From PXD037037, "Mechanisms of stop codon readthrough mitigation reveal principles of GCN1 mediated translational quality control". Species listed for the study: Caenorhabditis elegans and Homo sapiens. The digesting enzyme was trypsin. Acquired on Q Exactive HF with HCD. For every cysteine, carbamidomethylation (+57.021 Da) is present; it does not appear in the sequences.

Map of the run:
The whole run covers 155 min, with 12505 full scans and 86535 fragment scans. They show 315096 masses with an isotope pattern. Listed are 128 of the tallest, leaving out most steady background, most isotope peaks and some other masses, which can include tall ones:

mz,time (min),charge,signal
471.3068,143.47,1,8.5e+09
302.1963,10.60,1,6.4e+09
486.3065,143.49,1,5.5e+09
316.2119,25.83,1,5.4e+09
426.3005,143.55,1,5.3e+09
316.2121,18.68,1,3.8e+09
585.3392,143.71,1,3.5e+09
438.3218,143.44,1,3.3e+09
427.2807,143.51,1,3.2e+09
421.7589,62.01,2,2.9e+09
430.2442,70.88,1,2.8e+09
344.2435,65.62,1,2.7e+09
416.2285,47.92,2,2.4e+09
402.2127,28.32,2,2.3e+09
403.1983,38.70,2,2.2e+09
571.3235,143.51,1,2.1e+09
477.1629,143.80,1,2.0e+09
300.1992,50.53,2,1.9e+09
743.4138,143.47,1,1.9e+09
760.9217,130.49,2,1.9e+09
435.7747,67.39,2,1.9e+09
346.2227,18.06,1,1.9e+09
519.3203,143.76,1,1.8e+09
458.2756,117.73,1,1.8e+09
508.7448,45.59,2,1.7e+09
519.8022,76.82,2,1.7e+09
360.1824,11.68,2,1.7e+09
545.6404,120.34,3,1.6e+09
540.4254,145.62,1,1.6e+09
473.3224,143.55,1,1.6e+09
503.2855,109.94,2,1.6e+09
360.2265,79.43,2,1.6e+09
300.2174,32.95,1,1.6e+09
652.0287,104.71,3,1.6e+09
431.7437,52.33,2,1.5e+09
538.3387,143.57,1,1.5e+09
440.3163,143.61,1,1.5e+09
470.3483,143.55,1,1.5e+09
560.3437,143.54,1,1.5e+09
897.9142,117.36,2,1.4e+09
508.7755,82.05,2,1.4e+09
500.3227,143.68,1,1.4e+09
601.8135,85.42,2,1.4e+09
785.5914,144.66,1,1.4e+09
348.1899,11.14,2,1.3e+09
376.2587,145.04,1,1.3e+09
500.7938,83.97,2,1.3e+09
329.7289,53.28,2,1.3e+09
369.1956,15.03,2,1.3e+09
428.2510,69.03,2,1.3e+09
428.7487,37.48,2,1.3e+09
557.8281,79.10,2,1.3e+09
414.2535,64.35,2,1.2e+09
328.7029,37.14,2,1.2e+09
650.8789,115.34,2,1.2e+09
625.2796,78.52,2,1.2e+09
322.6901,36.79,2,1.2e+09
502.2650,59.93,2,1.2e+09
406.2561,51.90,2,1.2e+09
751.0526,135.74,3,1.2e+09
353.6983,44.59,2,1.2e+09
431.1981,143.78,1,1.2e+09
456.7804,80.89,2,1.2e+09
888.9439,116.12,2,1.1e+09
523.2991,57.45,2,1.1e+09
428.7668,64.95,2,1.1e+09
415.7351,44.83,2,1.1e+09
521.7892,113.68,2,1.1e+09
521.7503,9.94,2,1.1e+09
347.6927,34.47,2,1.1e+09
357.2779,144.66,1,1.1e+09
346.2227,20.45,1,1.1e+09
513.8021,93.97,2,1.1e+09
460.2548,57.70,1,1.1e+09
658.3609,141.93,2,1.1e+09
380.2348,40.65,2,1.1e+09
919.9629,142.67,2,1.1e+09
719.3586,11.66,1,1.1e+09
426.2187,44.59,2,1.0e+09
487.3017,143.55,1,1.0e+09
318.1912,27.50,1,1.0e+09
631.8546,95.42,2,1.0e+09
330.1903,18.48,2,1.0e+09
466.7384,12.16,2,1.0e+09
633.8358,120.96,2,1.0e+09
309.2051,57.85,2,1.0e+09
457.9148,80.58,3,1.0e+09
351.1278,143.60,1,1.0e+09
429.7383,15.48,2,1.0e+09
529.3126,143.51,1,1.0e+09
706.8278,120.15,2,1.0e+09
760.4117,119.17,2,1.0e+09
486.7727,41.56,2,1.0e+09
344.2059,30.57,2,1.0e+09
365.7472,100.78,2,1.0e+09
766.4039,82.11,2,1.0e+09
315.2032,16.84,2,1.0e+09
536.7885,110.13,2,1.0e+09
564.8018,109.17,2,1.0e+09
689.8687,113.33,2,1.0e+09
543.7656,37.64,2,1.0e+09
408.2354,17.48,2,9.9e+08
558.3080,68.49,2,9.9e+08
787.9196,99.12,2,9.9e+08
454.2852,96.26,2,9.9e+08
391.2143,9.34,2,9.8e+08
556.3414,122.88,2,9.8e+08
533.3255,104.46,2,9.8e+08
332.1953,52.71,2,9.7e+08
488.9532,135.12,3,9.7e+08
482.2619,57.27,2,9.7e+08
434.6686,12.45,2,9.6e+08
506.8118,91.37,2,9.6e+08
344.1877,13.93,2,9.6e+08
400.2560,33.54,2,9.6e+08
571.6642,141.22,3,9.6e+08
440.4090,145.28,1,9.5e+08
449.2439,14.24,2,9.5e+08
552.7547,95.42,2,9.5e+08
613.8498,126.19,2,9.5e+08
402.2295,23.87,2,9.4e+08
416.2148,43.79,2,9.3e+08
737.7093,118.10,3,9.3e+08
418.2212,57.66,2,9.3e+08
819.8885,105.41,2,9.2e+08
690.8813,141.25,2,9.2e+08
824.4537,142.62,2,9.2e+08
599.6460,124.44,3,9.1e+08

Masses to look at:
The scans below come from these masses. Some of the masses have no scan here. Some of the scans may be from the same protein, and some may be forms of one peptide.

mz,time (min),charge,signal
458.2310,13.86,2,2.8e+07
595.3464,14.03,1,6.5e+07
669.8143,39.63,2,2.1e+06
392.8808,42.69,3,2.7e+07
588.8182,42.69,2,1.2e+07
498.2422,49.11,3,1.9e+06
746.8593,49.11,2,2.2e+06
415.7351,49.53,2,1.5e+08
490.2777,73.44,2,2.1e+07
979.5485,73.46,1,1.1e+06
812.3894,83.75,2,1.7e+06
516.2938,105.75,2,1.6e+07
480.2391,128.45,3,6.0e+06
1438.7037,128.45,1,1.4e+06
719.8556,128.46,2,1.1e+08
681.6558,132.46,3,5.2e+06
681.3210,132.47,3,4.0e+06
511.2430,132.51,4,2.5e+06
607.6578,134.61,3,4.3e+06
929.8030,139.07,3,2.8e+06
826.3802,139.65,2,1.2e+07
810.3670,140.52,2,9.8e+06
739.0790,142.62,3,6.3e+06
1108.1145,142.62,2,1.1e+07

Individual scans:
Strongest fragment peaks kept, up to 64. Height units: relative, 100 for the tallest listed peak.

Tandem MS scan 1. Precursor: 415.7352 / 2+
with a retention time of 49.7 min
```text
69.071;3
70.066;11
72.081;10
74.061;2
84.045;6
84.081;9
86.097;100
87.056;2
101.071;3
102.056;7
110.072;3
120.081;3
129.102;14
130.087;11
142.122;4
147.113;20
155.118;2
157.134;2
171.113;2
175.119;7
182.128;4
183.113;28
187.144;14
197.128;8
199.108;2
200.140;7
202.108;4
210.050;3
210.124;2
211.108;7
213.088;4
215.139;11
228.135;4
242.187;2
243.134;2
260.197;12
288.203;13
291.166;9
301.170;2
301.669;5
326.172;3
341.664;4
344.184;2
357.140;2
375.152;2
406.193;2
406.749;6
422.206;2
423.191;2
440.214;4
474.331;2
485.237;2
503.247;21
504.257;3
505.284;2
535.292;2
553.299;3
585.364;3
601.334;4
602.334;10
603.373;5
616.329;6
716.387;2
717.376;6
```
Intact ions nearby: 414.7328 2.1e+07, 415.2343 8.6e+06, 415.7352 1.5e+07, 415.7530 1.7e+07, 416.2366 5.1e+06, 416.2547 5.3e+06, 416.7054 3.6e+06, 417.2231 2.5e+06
First choice: ITLPDGSK (0.99)
Fragment assignments: 70.066 (P immonium); 74.061 (T immonium); 84.081 (K-NH3 immonium); 86.097 (L/I immonium); 129.102 (y1-H2O); 130.087 (y1-NH3); 147.113 (y1); 187.144 (a2); 197.128 (b2-H2O); 213.088 (internal PD); 215.139 (b2); 291.166 (y3); 326.172 (internal LPD); 357.140 (internal PDGS); 406.193 (y4); 485.237 (y5-H2O); 503.247 (y5); 616.329 (y6); 717.376 (y7)

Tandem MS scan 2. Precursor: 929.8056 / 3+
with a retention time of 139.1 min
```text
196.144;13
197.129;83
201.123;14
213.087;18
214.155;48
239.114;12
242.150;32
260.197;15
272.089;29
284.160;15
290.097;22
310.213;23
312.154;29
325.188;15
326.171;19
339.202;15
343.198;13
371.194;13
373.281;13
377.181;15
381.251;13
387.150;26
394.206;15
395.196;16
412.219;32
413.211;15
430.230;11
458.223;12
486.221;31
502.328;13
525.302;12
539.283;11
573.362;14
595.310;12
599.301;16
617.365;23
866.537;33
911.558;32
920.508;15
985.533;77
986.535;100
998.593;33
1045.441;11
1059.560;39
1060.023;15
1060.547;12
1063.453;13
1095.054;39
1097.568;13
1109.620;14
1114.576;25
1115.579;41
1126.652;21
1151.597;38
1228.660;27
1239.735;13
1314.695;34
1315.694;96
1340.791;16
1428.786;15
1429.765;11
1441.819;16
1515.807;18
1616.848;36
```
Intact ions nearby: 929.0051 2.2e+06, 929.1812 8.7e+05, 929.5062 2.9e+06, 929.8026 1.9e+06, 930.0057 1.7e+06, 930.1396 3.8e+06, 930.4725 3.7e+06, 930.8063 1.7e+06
First choice: SSDPVIAYCSEHTTIQSPLQAELLK (0.99)
Fragment assignments: 260.197 (y2); 272.089 (b3-H2O); 290.097 (b3); 310.213 (internal PVI); 312.154 (internal DPV); 339.202 (internal PLQ); 373.281 (y3); 381.251 (internal PVIA); 387.150 (b4); 458.223 (a5); 486.221 (b5); 502.328 (y4); 539.283 (internal PLQAE); 573.362 (y5); 599.301 (b6); 911.558 (y8); 998.593 (y9); 1095.054 (y19++); 1109.620 (y10-NH3); 1126.652 (y10); 1151.597 (y20++); 1239.735 (y11); 1340.791 (y12); 1441.819 (y13)
Looks chimeric with: QITSISIEPGVDIEVTR, 2+, precursor 929.00. Ions: 242.150 (b2); 343.198 (b3); 430.230 (b4); 617.365 (y5); 985.533 (y9); 1114.576 (y10); 1314.695 (y12)

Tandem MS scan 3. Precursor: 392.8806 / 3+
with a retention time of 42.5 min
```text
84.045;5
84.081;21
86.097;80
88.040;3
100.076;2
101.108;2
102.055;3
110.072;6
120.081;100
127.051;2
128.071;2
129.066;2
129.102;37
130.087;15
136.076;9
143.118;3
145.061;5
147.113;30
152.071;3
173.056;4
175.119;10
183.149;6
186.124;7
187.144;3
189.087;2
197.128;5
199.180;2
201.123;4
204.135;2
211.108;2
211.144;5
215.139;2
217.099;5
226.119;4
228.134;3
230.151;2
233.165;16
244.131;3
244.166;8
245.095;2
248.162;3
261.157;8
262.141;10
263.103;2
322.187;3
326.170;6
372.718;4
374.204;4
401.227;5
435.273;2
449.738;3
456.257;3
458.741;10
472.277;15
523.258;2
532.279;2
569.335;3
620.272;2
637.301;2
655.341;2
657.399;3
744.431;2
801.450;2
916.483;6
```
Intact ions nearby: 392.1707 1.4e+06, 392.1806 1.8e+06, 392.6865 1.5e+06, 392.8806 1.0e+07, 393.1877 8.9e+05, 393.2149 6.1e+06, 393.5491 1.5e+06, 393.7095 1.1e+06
First choice: IFN[Deamidated]GSGKPIDK (0.99)
Fragment assignments: 84.081 (K-NH3 immonium); 86.097 (L/I immonium); 88.040 (D immonium); 101.108 (K immonium); 120.081 (F immonium); 127.051 (internal GS-H2O); 129.102 (y1-H2O); 130.087 (y1-NH3); 145.061 (internal GS); 147.113 (y1); 173.056 (internal N[Deamidated]G); 183.149 (internal PI-CO); 186.124 (internal GK); 211.144 (internal PI); 233.165 (a2); 244.131 (y2-H2O); 261.157 (b2); 262.141 (y2); 263.103 (internal FN[Deamidated]); 326.170 (internal PID); 372.718 (y7++); 401.227 (y8++); 449.738 (b9-NH3++); 458.741 (y9++); 472.277 (y4); 532.279 (y10++); 657.399 (y6); 744.431 (y7); 801.450 (y8); 916.483 (y9)

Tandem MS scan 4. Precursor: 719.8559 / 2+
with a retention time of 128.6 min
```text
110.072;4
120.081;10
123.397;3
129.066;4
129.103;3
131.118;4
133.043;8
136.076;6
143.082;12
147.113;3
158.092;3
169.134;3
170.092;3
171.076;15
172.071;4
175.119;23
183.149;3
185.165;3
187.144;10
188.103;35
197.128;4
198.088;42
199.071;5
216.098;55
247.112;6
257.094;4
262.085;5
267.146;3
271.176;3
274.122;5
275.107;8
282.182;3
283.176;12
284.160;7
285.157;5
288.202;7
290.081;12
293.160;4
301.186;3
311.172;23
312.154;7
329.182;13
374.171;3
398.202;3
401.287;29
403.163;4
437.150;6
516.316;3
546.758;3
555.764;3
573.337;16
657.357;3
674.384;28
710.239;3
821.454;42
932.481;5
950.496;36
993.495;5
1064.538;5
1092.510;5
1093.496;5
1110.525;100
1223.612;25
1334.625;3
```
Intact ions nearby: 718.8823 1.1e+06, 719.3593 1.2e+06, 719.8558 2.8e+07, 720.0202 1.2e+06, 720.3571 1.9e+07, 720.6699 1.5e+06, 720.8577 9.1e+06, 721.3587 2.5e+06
First choice: NTICEFTGDILR (0.99)
Fragment assignments: 120.081 (F immonium); 133.043 (C(cam) immonium); 158.092 (y1-NH3); 175.119 (y1); 188.103 (a2); 198.088 (b2-H2O); 199.071 (b2-NH3); 216.098 (b2); 262.085 (internal CE-CO); 271.176 (y2-NH3); 274.122 (internal IC); 288.202 (y2); 290.081 (internal CE); 301.186 (a3); 311.172 (b3-H2O); 312.154 (b3-NH3); 329.182 (b3); 401.287 (y3); 403.163 (internal ICE); 437.150 (internal CEF); 516.316 (y4); 546.758 (y9-H2O++); 555.764 (y9++); 573.337 (y5); 657.357 (y6-NH3); 674.384 (y6); 821.454 (y7); 932.481 (y8-H2O); 950.496 (y8); 1092.510 (y9-H2O); 1093.496 (y9-NH3); 1110.525 (y9); 1223.612 (y10)

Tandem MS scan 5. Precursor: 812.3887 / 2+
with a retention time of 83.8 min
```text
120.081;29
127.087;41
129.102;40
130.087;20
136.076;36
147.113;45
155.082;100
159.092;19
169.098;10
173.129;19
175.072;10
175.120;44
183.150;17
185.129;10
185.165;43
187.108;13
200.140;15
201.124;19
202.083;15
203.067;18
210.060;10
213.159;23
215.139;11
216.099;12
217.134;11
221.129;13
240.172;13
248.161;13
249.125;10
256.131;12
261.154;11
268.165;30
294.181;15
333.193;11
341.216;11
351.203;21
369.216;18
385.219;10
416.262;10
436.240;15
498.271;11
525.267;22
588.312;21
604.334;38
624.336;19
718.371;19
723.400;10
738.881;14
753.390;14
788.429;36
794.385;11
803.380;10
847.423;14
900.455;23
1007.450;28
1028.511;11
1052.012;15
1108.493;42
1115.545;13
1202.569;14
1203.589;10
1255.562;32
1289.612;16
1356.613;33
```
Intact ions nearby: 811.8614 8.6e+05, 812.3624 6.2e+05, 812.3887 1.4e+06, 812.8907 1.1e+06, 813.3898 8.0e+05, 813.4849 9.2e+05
First choice: GPLTFTCENPASTTK (0.99)
Fragment assignments: 120.081 (F immonium); 127.087 (a2); 129.102 (y1-H2O); 130.087 (y1-NH3); 147.113 (y1); 155.082 (b2); 169.098 (internal PA); 215.139 (internal LT); 221.129 (internal TF-CO); 240.172 (a3); 248.161 (y2); 249.125 (internal TF); 256.131 (internal PAS); 268.165 (b3); 341.216 (a4); 351.203 (b4-H2O); 369.216 (b4); 436.240 (y4); 498.271 (b5-H2O); 604.334 (y6); 718.371 (y7); 803.380 (precursor-H2O++); 847.423 (y8); 1007.450 (y9); 1108.493 (y10); 1255.562 (y11); 1356.613 (y12)

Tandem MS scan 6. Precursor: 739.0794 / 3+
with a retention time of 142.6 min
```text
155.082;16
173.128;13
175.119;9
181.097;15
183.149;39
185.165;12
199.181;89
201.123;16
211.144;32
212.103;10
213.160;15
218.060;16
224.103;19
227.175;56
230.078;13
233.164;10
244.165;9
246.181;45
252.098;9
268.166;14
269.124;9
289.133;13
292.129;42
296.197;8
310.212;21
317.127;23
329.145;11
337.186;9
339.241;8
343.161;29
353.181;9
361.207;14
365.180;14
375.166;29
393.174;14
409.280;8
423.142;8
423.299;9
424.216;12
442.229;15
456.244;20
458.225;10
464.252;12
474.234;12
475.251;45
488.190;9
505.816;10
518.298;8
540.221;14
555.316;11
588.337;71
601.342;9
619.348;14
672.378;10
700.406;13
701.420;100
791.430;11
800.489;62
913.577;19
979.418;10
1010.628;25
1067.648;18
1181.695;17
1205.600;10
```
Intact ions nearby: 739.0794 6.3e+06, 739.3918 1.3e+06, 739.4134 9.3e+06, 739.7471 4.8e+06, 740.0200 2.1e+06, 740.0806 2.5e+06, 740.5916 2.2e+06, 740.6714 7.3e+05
First choice: LIYQTVCGVNGPLVILNDVK (0.99)
Fragment assignments: 155.082 (internal GP); 173.128 (internal TV-CO); 183.149 (internal PL-CO); 185.165 (internal LV-CO); 199.181 (a2); 201.123 (internal TV); 211.144 (internal PL); 213.160 (internal LV); 218.060 (internal CG); 227.175 (b2); 230.078 (internal ND); 246.181 (y2); 268.166 (internal GPL); 269.124 (internal NGP); 292.129 (internal YQ); 310.212 (internal PLV); 317.127 (internal VCG); 329.145 (internal NDV); 343.161 (internal LND); 361.207 (y3); 423.299 (internal PLVI); 442.229 (internal LNDV); 456.244 (internal ILND); 458.225 (y4-NH3); 475.251 (y4); 505.816 (y9++); 518.298 (b4); 588.337 (y5); 619.348 (b5); 700.406 (b6-H2O); 701.420 (y6); 800.489 (y7); 913.577 (y8); 1010.628 (y9); 1067.648 (y10); 1181.695 (y11); 1205.600 (b11)

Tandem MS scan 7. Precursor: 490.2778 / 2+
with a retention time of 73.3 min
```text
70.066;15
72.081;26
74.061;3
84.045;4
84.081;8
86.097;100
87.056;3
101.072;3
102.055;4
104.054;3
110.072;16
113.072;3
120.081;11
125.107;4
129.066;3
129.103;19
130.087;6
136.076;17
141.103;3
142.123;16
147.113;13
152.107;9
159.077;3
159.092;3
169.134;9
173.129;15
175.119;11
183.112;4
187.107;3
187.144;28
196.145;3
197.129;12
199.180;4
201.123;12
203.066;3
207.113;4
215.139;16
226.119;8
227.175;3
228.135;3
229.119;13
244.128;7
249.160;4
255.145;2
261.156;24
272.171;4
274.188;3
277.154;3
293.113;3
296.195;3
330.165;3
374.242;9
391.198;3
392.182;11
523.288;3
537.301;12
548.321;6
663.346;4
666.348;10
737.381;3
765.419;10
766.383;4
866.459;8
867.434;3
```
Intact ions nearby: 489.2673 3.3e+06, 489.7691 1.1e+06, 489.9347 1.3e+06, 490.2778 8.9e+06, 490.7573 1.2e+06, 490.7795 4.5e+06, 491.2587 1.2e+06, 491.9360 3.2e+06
First choice: LTVEYLNK (0.99)
Fragment assignments: 72.081 (V immonium); 74.061 (T immonium); 84.045 (E-H2O immonium); 84.081 (K-NH3 immonium); 86.097 (L/I immonium); 87.056 (N immonium); 102.055 (E immonium); 129.103 (y1-H2O); 130.087 (y1-NH3); 136.076 (Y immonium); 147.113 (y1); 173.129 (internal TV-CO); 183.112 (internal TV-H2O); 187.144 (a2); 197.129 (b2-H2O); 201.123 (internal TV); 215.139 (b2); 228.135 (internal LN); 229.119 (internal VE); 244.128 (y2-NH3); 249.160 (internal YL-CO); 261.156 (y2); 277.154 (internal YL); 293.113 (internal EY); 296.195 (b3-H2O); 330.165 (internal TVE); 374.242 (y3); 391.198 (internal YLN); 392.182 (internal VEY); 537.301 (y4); 666.348 (y5); 765.419 (y6); 866.459 (y7)

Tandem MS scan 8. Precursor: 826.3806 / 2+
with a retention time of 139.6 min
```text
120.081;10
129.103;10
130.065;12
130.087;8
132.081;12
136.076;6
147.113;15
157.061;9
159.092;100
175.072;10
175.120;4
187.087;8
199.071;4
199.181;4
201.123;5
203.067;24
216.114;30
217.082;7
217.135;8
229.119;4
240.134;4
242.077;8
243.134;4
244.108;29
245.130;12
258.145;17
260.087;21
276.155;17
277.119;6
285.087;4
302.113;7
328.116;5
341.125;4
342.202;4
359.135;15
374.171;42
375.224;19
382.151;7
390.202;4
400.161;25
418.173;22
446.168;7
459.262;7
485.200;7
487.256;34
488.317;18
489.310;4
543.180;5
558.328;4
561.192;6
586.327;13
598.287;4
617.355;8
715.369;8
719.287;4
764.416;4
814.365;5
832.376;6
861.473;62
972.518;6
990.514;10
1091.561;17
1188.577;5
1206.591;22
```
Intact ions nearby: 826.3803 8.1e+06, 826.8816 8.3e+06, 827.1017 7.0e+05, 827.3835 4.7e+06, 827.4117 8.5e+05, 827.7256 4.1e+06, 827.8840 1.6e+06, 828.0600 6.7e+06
First choice: SDGWDTEPFELVEK (0.99)
Fragment assignments: 120.081 (F immonium); 129.103 (y1-H2O); 130.087 (y1-NH3); 147.113 (y1); 159.092 (W immonium); 175.072 (a2); 199.071 (internal DT-H2O); 201.123 (internal VE-CO); 203.067 (b2); 216.114 (internal GW-CO); 217.082 (internal DT); 217.135 (internal PF-CO); 229.119 (internal VE); 242.077 (b3-H2O); 243.134 (internal EL); 244.108 (internal GW); 245.130 (internal PF); 258.145 (y2-H2O); 260.087 (b3); 276.155 (y2); 277.119 (internal FE); 302.113 (internal WD); 342.202 (internal ELV); 359.135 (internal DGW); 374.171 (internal EPF); 375.224 (y3); 390.202 (internal FEL); 418.173 (a4); 446.168 (b4); 487.256 (internal PFEL); 543.180 (b5-H2O); 561.192 (b5); 586.327 (internal PFELV); 617.355 (y5); 715.369 (internal PFELVE); 764.416 (y6); 861.473 (y7); 990.514 (y8); 1091.561 (y9); 1188.577 (y10-H2O); 1206.591 (y10)

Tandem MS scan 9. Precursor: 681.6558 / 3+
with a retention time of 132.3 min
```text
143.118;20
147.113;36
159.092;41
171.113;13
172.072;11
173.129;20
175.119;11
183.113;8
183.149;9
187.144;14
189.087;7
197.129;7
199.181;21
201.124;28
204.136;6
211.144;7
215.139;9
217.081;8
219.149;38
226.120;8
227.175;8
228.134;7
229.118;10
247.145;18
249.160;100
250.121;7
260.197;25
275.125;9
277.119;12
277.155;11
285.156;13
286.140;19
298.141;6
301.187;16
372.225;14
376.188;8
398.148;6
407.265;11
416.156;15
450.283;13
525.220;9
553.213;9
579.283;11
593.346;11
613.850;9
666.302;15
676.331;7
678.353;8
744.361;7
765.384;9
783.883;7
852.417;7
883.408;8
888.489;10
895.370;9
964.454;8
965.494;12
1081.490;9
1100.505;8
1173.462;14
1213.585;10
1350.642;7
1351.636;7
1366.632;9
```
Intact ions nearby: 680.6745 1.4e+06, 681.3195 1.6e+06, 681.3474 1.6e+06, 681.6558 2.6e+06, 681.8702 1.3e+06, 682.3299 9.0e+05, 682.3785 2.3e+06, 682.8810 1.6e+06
First choice: YIYDHHLNDYDWFLK via the M+1 peak (0.99)
Fragment assignments: 147.113 (y1); 159.092 (W immonium); 204.136 (y3++); 249.160 (a2); 260.197 (y2); 277.155 (b2); 407.265 (y3); 416.156 (internal YDH); 553.213 (internal YDHH); 593.346 (y4); 744.361 (y11++); 883.408 (y13++); 1100.505 (y8); 1213.585 (y9); 1350.642 (y10); 1351.636 (y10 isotope)

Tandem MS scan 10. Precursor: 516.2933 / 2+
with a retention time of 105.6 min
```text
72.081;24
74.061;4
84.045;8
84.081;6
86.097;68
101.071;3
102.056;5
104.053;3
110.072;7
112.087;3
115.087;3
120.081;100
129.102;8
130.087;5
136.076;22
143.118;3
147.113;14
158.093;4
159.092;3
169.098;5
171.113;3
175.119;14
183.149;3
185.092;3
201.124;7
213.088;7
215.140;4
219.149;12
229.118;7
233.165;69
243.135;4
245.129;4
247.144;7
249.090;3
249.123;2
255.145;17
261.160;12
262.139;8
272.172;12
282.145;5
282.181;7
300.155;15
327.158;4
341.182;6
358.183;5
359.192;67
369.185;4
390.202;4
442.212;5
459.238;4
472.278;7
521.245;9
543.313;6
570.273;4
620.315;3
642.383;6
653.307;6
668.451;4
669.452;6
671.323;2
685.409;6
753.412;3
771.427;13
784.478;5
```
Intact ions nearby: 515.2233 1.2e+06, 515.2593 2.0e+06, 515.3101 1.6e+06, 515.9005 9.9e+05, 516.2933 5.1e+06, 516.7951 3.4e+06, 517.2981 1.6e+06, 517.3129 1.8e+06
First choice: FIEVALPDK (0.99)
Fragment assignments: 72.081 (V immonium); 84.045 (E-H2O immonium); 84.081 (K-NH3 immonium); 86.097 (L/I immonium); 102.056 (E immonium); 120.081 (F immonium); 129.102 (y1-H2O); 130.087 (y1-NH3); 143.118 (internal VA-CO); 147.113 (y1); 171.113 (internal VA); 185.092 (internal PD-CO); 201.124 (internal EV-CO); 213.088 (internal PD); 215.140 (internal IE-CO); 229.118 (internal EV); 233.165 (a2); 243.135 (internal IE); 261.160 (b2); 262.139 (y2); 282.145 (internal EVA-H2O); 282.181 (internal ALP); 300.155 (internal EVA); 341.182 (y3-H2O); 359.192 (y3); 390.202 (b3); 472.278 (y4); 543.313 (y5); 642.383 (y6); 753.412 (y7-H2O); 771.427 (y7)

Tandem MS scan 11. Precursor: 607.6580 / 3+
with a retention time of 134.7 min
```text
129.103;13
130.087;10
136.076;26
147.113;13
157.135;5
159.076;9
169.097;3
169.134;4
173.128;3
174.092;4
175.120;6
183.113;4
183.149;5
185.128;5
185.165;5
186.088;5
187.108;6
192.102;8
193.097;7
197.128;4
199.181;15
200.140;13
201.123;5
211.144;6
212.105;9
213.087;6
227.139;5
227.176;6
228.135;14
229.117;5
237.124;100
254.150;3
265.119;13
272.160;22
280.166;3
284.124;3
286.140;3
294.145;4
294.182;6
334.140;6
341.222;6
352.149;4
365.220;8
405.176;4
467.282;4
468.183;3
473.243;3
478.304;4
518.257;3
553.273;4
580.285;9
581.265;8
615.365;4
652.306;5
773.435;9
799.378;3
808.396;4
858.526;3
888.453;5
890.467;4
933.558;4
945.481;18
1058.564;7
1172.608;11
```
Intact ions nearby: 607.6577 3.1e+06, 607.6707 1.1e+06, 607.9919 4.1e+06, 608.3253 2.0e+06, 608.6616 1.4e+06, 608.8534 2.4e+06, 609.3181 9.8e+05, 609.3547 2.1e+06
First choice: TYSALINLGDGTHIAFK (0.99)
Fragment assignments: 129.103 (y1-H2O); 130.087 (y1-NH3); 136.076 (Y immonium); 147.113 (y1); 157.135 (internal AL-CO); 159.076 (internal SA); 183.113 (y3++); 185.128 (internal AL); 199.181 (internal LI-CO); 200.140 (internal IN-CO); 227.176 (internal LI); 228.135 (internal IN); 237.124 (a2); 254.150 (internal SAL-H2O); 265.119 (b2); 272.160 (internal SAL); 286.140 (internal LGD); 294.182 (y2); 334.140 (b3-H2O); 341.222 (internal LIN); 352.149 (b3); 365.220 (y3); 405.176 (b4-H2O); 473.243 (y9++); 478.304 (y4); 518.257 (b5-H2O); 615.365 (y5); 773.435 (y7); 888.453 (y8); 945.481 (y9); 1058.564 (y10); 1172.608 (y11)

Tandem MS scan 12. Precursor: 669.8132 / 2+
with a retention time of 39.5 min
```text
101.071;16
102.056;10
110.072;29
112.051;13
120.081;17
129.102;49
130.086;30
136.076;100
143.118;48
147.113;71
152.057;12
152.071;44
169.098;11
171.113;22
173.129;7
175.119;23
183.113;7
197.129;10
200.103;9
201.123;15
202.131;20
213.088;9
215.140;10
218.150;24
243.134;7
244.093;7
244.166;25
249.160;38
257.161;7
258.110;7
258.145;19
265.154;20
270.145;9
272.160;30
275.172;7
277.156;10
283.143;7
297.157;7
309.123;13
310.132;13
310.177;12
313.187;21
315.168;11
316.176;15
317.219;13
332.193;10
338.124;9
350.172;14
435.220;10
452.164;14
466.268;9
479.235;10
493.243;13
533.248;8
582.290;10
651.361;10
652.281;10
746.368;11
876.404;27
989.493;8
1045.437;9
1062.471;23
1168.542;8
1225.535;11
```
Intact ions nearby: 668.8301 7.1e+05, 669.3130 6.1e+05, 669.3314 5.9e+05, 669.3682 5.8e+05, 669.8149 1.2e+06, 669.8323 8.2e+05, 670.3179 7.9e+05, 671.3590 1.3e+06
First choice: IYDNSGNEEGLK (0.90)
Fragment assignments: 102.056 (E immonium); 129.102 (y1-H2O); 130.086 (y1-NH3); 136.076 (Y immonium); 147.113 (y1); 249.160 (a2); 277.156 (b2); 317.219 (y3); 746.368 (y7); 1045.437 (y10-NH3); 1062.471 (y10); 1225.535 (y11)

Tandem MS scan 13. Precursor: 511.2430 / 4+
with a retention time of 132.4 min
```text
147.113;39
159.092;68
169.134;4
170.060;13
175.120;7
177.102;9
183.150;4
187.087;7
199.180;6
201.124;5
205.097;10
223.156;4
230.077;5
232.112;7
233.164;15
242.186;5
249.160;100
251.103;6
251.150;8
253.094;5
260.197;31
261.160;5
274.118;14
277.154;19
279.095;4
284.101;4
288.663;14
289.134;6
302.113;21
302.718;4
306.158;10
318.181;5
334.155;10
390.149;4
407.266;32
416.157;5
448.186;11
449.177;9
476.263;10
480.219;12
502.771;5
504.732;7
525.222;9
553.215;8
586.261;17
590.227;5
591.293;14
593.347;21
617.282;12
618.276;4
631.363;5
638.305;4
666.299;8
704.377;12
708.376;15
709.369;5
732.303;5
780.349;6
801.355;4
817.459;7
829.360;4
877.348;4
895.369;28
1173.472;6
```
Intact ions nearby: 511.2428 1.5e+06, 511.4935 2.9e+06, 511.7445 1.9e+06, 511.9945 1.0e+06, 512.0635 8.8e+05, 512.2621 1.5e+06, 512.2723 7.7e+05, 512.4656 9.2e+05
First choice: YIYDHHLNDYDWFLK (0.99)
Fragment assignments: 147.113 (y1); 159.092 (W immonium); 223.156 (internal HL-CO); 230.077 (internal ND); 233.164 (internal FL-CO); 242.186 (y2-H2O); 249.160 (a2); 251.103 (internal YD-CO); 251.150 (internal HL); 253.094 (internal DH); 260.197 (y2); 261.160 (internal FL); 274.118 (internal DW-CO); 277.154 (b2); 279.095 (internal YD); 288.663 (y4-NH3++); 302.113 (internal DW); 306.158 (internal WF-CO); 334.155 (internal WF); 390.149 (internal DHH); 407.266 (y3); 416.157 (internal YDH); 480.219 (internal HLND); 553.215 (internal YDHH); 586.261 (b9++); 593.347 (y4); 708.376 (y5); 829.360 (b6)

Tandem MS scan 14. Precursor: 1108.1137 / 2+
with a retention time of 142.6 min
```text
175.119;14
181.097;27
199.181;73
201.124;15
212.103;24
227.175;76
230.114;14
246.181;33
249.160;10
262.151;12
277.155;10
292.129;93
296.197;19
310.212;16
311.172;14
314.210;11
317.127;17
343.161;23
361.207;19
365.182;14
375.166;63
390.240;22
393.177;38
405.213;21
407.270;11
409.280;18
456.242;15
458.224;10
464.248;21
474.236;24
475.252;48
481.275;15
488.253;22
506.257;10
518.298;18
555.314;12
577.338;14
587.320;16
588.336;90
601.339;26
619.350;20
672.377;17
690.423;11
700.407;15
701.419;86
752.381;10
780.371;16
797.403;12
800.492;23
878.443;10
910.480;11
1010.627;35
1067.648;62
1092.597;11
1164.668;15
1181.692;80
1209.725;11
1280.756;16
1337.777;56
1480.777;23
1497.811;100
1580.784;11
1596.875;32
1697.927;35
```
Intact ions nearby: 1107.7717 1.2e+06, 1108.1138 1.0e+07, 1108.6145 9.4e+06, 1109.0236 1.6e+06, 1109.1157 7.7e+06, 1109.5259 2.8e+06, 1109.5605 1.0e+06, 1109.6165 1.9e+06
The same neutral mass as scan 6, at another charge and at about the same time. The peaks in common include scan 6's y3, y4, y5, y6, y7, y9, y10 and y11.
First choice: LIYQTVCGVNGPLVILNDVK (0.99)
Fragment assignments: 199.181 (a2); 201.124 (internal TV); 212.103 (internal QT-H2O); 227.175 (b2); 230.114 (internal QT); 246.181 (y2); 249.160 (internal IY-CO); 277.155 (internal IY); 292.129 (internal YQ); 310.212 (internal PLV); 317.127 (internal VCG); 343.161 (internal LND); 361.207 (y3); 375.166 (internal YQT-H2O); 390.240 (b3); 393.177 (internal YQT); 405.213 (internal IYQ); 458.224 (y4-NH3); 475.252 (y4); 518.298 (b4); 588.336 (y5); 601.339 (b5-H2O); 619.350 (b5); 700.407 (b6-H2O); 701.419 (y6); 800.492 (y7); 878.443 (b7); 1010.627 (y9); 1067.648 (y10); 1164.668 (y11-NH3); 1181.692 (y11); 1280.756 (y12); 1337.777 (y13); 1480.777 (y14-NH3); 1497.811 (y14); 1596.875 (y15); 1697.927 (y16)

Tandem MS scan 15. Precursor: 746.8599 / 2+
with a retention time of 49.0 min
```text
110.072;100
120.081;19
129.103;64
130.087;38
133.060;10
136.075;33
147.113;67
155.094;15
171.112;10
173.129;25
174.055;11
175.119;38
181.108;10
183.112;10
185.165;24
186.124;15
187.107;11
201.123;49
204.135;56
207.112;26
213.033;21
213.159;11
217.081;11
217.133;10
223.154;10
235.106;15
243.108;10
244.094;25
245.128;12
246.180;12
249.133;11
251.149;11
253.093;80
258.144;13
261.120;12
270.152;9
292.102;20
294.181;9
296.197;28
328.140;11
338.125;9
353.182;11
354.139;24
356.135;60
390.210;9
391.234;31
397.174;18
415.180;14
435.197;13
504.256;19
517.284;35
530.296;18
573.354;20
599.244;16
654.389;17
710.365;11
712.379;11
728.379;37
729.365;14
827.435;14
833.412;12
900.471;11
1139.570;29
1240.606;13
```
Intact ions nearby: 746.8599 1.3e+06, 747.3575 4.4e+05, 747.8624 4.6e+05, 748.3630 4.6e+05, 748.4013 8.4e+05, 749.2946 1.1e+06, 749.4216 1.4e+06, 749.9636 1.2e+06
First choice: HDTPAGSPYGYTVK (0.90)
Fragment assignments: 110.072 (H immonium); 129.103 (y1-H2O); 130.087 (y1-NH3); 136.075 (Y immonium); 147.113 (y1); 246.180 (y2); 253.093 (b2); 354.139 (b3); 827.435 (y7); 1139.570 (y11); 1240.606 (y12)

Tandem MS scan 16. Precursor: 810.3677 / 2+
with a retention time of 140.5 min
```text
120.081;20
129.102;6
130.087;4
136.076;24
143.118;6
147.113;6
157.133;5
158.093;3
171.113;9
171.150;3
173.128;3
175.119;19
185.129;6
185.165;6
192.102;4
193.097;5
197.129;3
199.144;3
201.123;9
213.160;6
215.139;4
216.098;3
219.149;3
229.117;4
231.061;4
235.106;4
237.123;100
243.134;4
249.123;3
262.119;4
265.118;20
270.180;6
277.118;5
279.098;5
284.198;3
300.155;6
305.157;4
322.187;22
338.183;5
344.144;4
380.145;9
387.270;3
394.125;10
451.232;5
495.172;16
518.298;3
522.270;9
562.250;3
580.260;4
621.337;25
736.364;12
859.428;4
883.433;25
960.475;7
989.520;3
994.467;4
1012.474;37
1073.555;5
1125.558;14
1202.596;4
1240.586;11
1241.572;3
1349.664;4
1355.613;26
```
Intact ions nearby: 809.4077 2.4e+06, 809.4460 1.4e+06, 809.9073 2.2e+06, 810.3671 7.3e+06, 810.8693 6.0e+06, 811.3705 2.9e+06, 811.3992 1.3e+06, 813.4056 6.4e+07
First choice: TYDDIEFDVAEFR (0.99)
Fragment assignments: 120.081 (F immonium); 136.076 (Y immonium); 143.118 (internal VA-CO); 158.093 (y1-NH3); 171.113 (internal VA); 175.119 (y1); 201.123 (internal DI-CO); 215.139 (internal IE-CO); 229.117 (internal DI); 231.061 (internal DD); 237.123 (a2); 243.134 (internal IE); 249.123 (internal EF-CO); 265.118 (b2); 277.118 (internal EF); 279.098 (internal YD); 300.155 (internal VAE); 322.187 (y2); 344.144 (internal DDI); 380.145 (b3); 394.125 (internal YDD); 451.232 (y3); 495.172 (b4); 522.270 (y4); 621.337 (y5); 736.364 (y6); 883.433 (y7); 994.467 (y8-H2O); 1012.474 (y8); 1125.558 (y9); 1240.586 (y10); 1355.613 (y11)

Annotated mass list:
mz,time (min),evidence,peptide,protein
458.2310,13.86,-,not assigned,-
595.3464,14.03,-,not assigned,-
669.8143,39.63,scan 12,IYDNSGNEEGLK,ythc-2
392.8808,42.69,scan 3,IFN[Deamidated]GSGKPIDK,vha-12 (or a close relative)
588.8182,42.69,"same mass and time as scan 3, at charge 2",IFN[Deamidated]GSGKPIDK,vha-12 (or a close relative)
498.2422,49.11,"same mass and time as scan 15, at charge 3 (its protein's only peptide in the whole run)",HDTPAGSPYGYTVK,fut-1 (rests on one peptide)
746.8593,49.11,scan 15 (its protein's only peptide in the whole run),HDTPAGSPYGYTVK,fut-1 (rests on one peptide)
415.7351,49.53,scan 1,ITLPDGSK,vha-12
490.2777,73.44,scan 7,LTVEYLNK,pes-9
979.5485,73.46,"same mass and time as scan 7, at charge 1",LTVEYLNK,pes-9
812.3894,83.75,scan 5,GPLTFTCENPASTTK,ythc-2
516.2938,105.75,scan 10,FIEVALPDK,C38H2.2
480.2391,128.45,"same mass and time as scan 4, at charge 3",NTICEFTGDILR,vha-12
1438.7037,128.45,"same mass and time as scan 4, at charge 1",NTICEFTGDILR,vha-12
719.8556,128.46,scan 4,NTICEFTGDILR,vha-12
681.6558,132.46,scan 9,YIYDHHLNDYDWFLK via the M+1 peak,C38H2.2
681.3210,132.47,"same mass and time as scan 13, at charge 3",YIYDHHLNDYDWFLK,C38H2.2
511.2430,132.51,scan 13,YIYDHHLNDYDWFLK,C38H2.2
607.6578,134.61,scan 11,TYSALINLGDGTHIAFK,comt-3
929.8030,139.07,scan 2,SSDPVIAYCSEHTTIQSPLQAELLK,comt-3
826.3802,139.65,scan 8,SDGWDTEPFELVEK,pes-9
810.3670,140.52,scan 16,TYDDIEFDVAEFR,pes-9
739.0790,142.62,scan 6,LIYQTVCGVNGPLVILNDVK,vha-12
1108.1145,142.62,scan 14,LIYQTVCGVNGPLVILNDVK,vha-12

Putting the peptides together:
- Scans 1, 3, 4, 6 and 14: 4 peptides of V-type proton ATPase subunit B 1 (vha-12, Q19626). These scans cover residues 27-46, 56-63, 91-102 and 113-123 of its 491 residues. 1 of the peptides could also come from a close relative.
- Scans 2 and 11: 2 peptides of Catechol O-methyltransferase domain-containing protein 1 (comt-3, Q965W3). These scans cover residues 10-34 and 209-225 of its 226 residues.
- Scans 5 and 12: 2 peptides of Probable ATP-dependent RNA helicase spindle-E (ythc-2, Q20644). These scans cover residues 525-539 and 846-857 of its 1425 residues.
- Scans 7, 8 and 16: 3 peptides of Peptidase M20 dimerisation domain-containing protein (pes-9, O18000). These scans cover residues 108-121, 276-288 and 356-363 of its 473 residues.
- Scans 9, 10 and 13: 2 peptides of Glycoprotein-N-acetylgalactosamine 3-beta-galactosyltransferase 1 (C38H2.2, Q18515). These scans cover residues 170-184 and 240-248 of its 389 residues.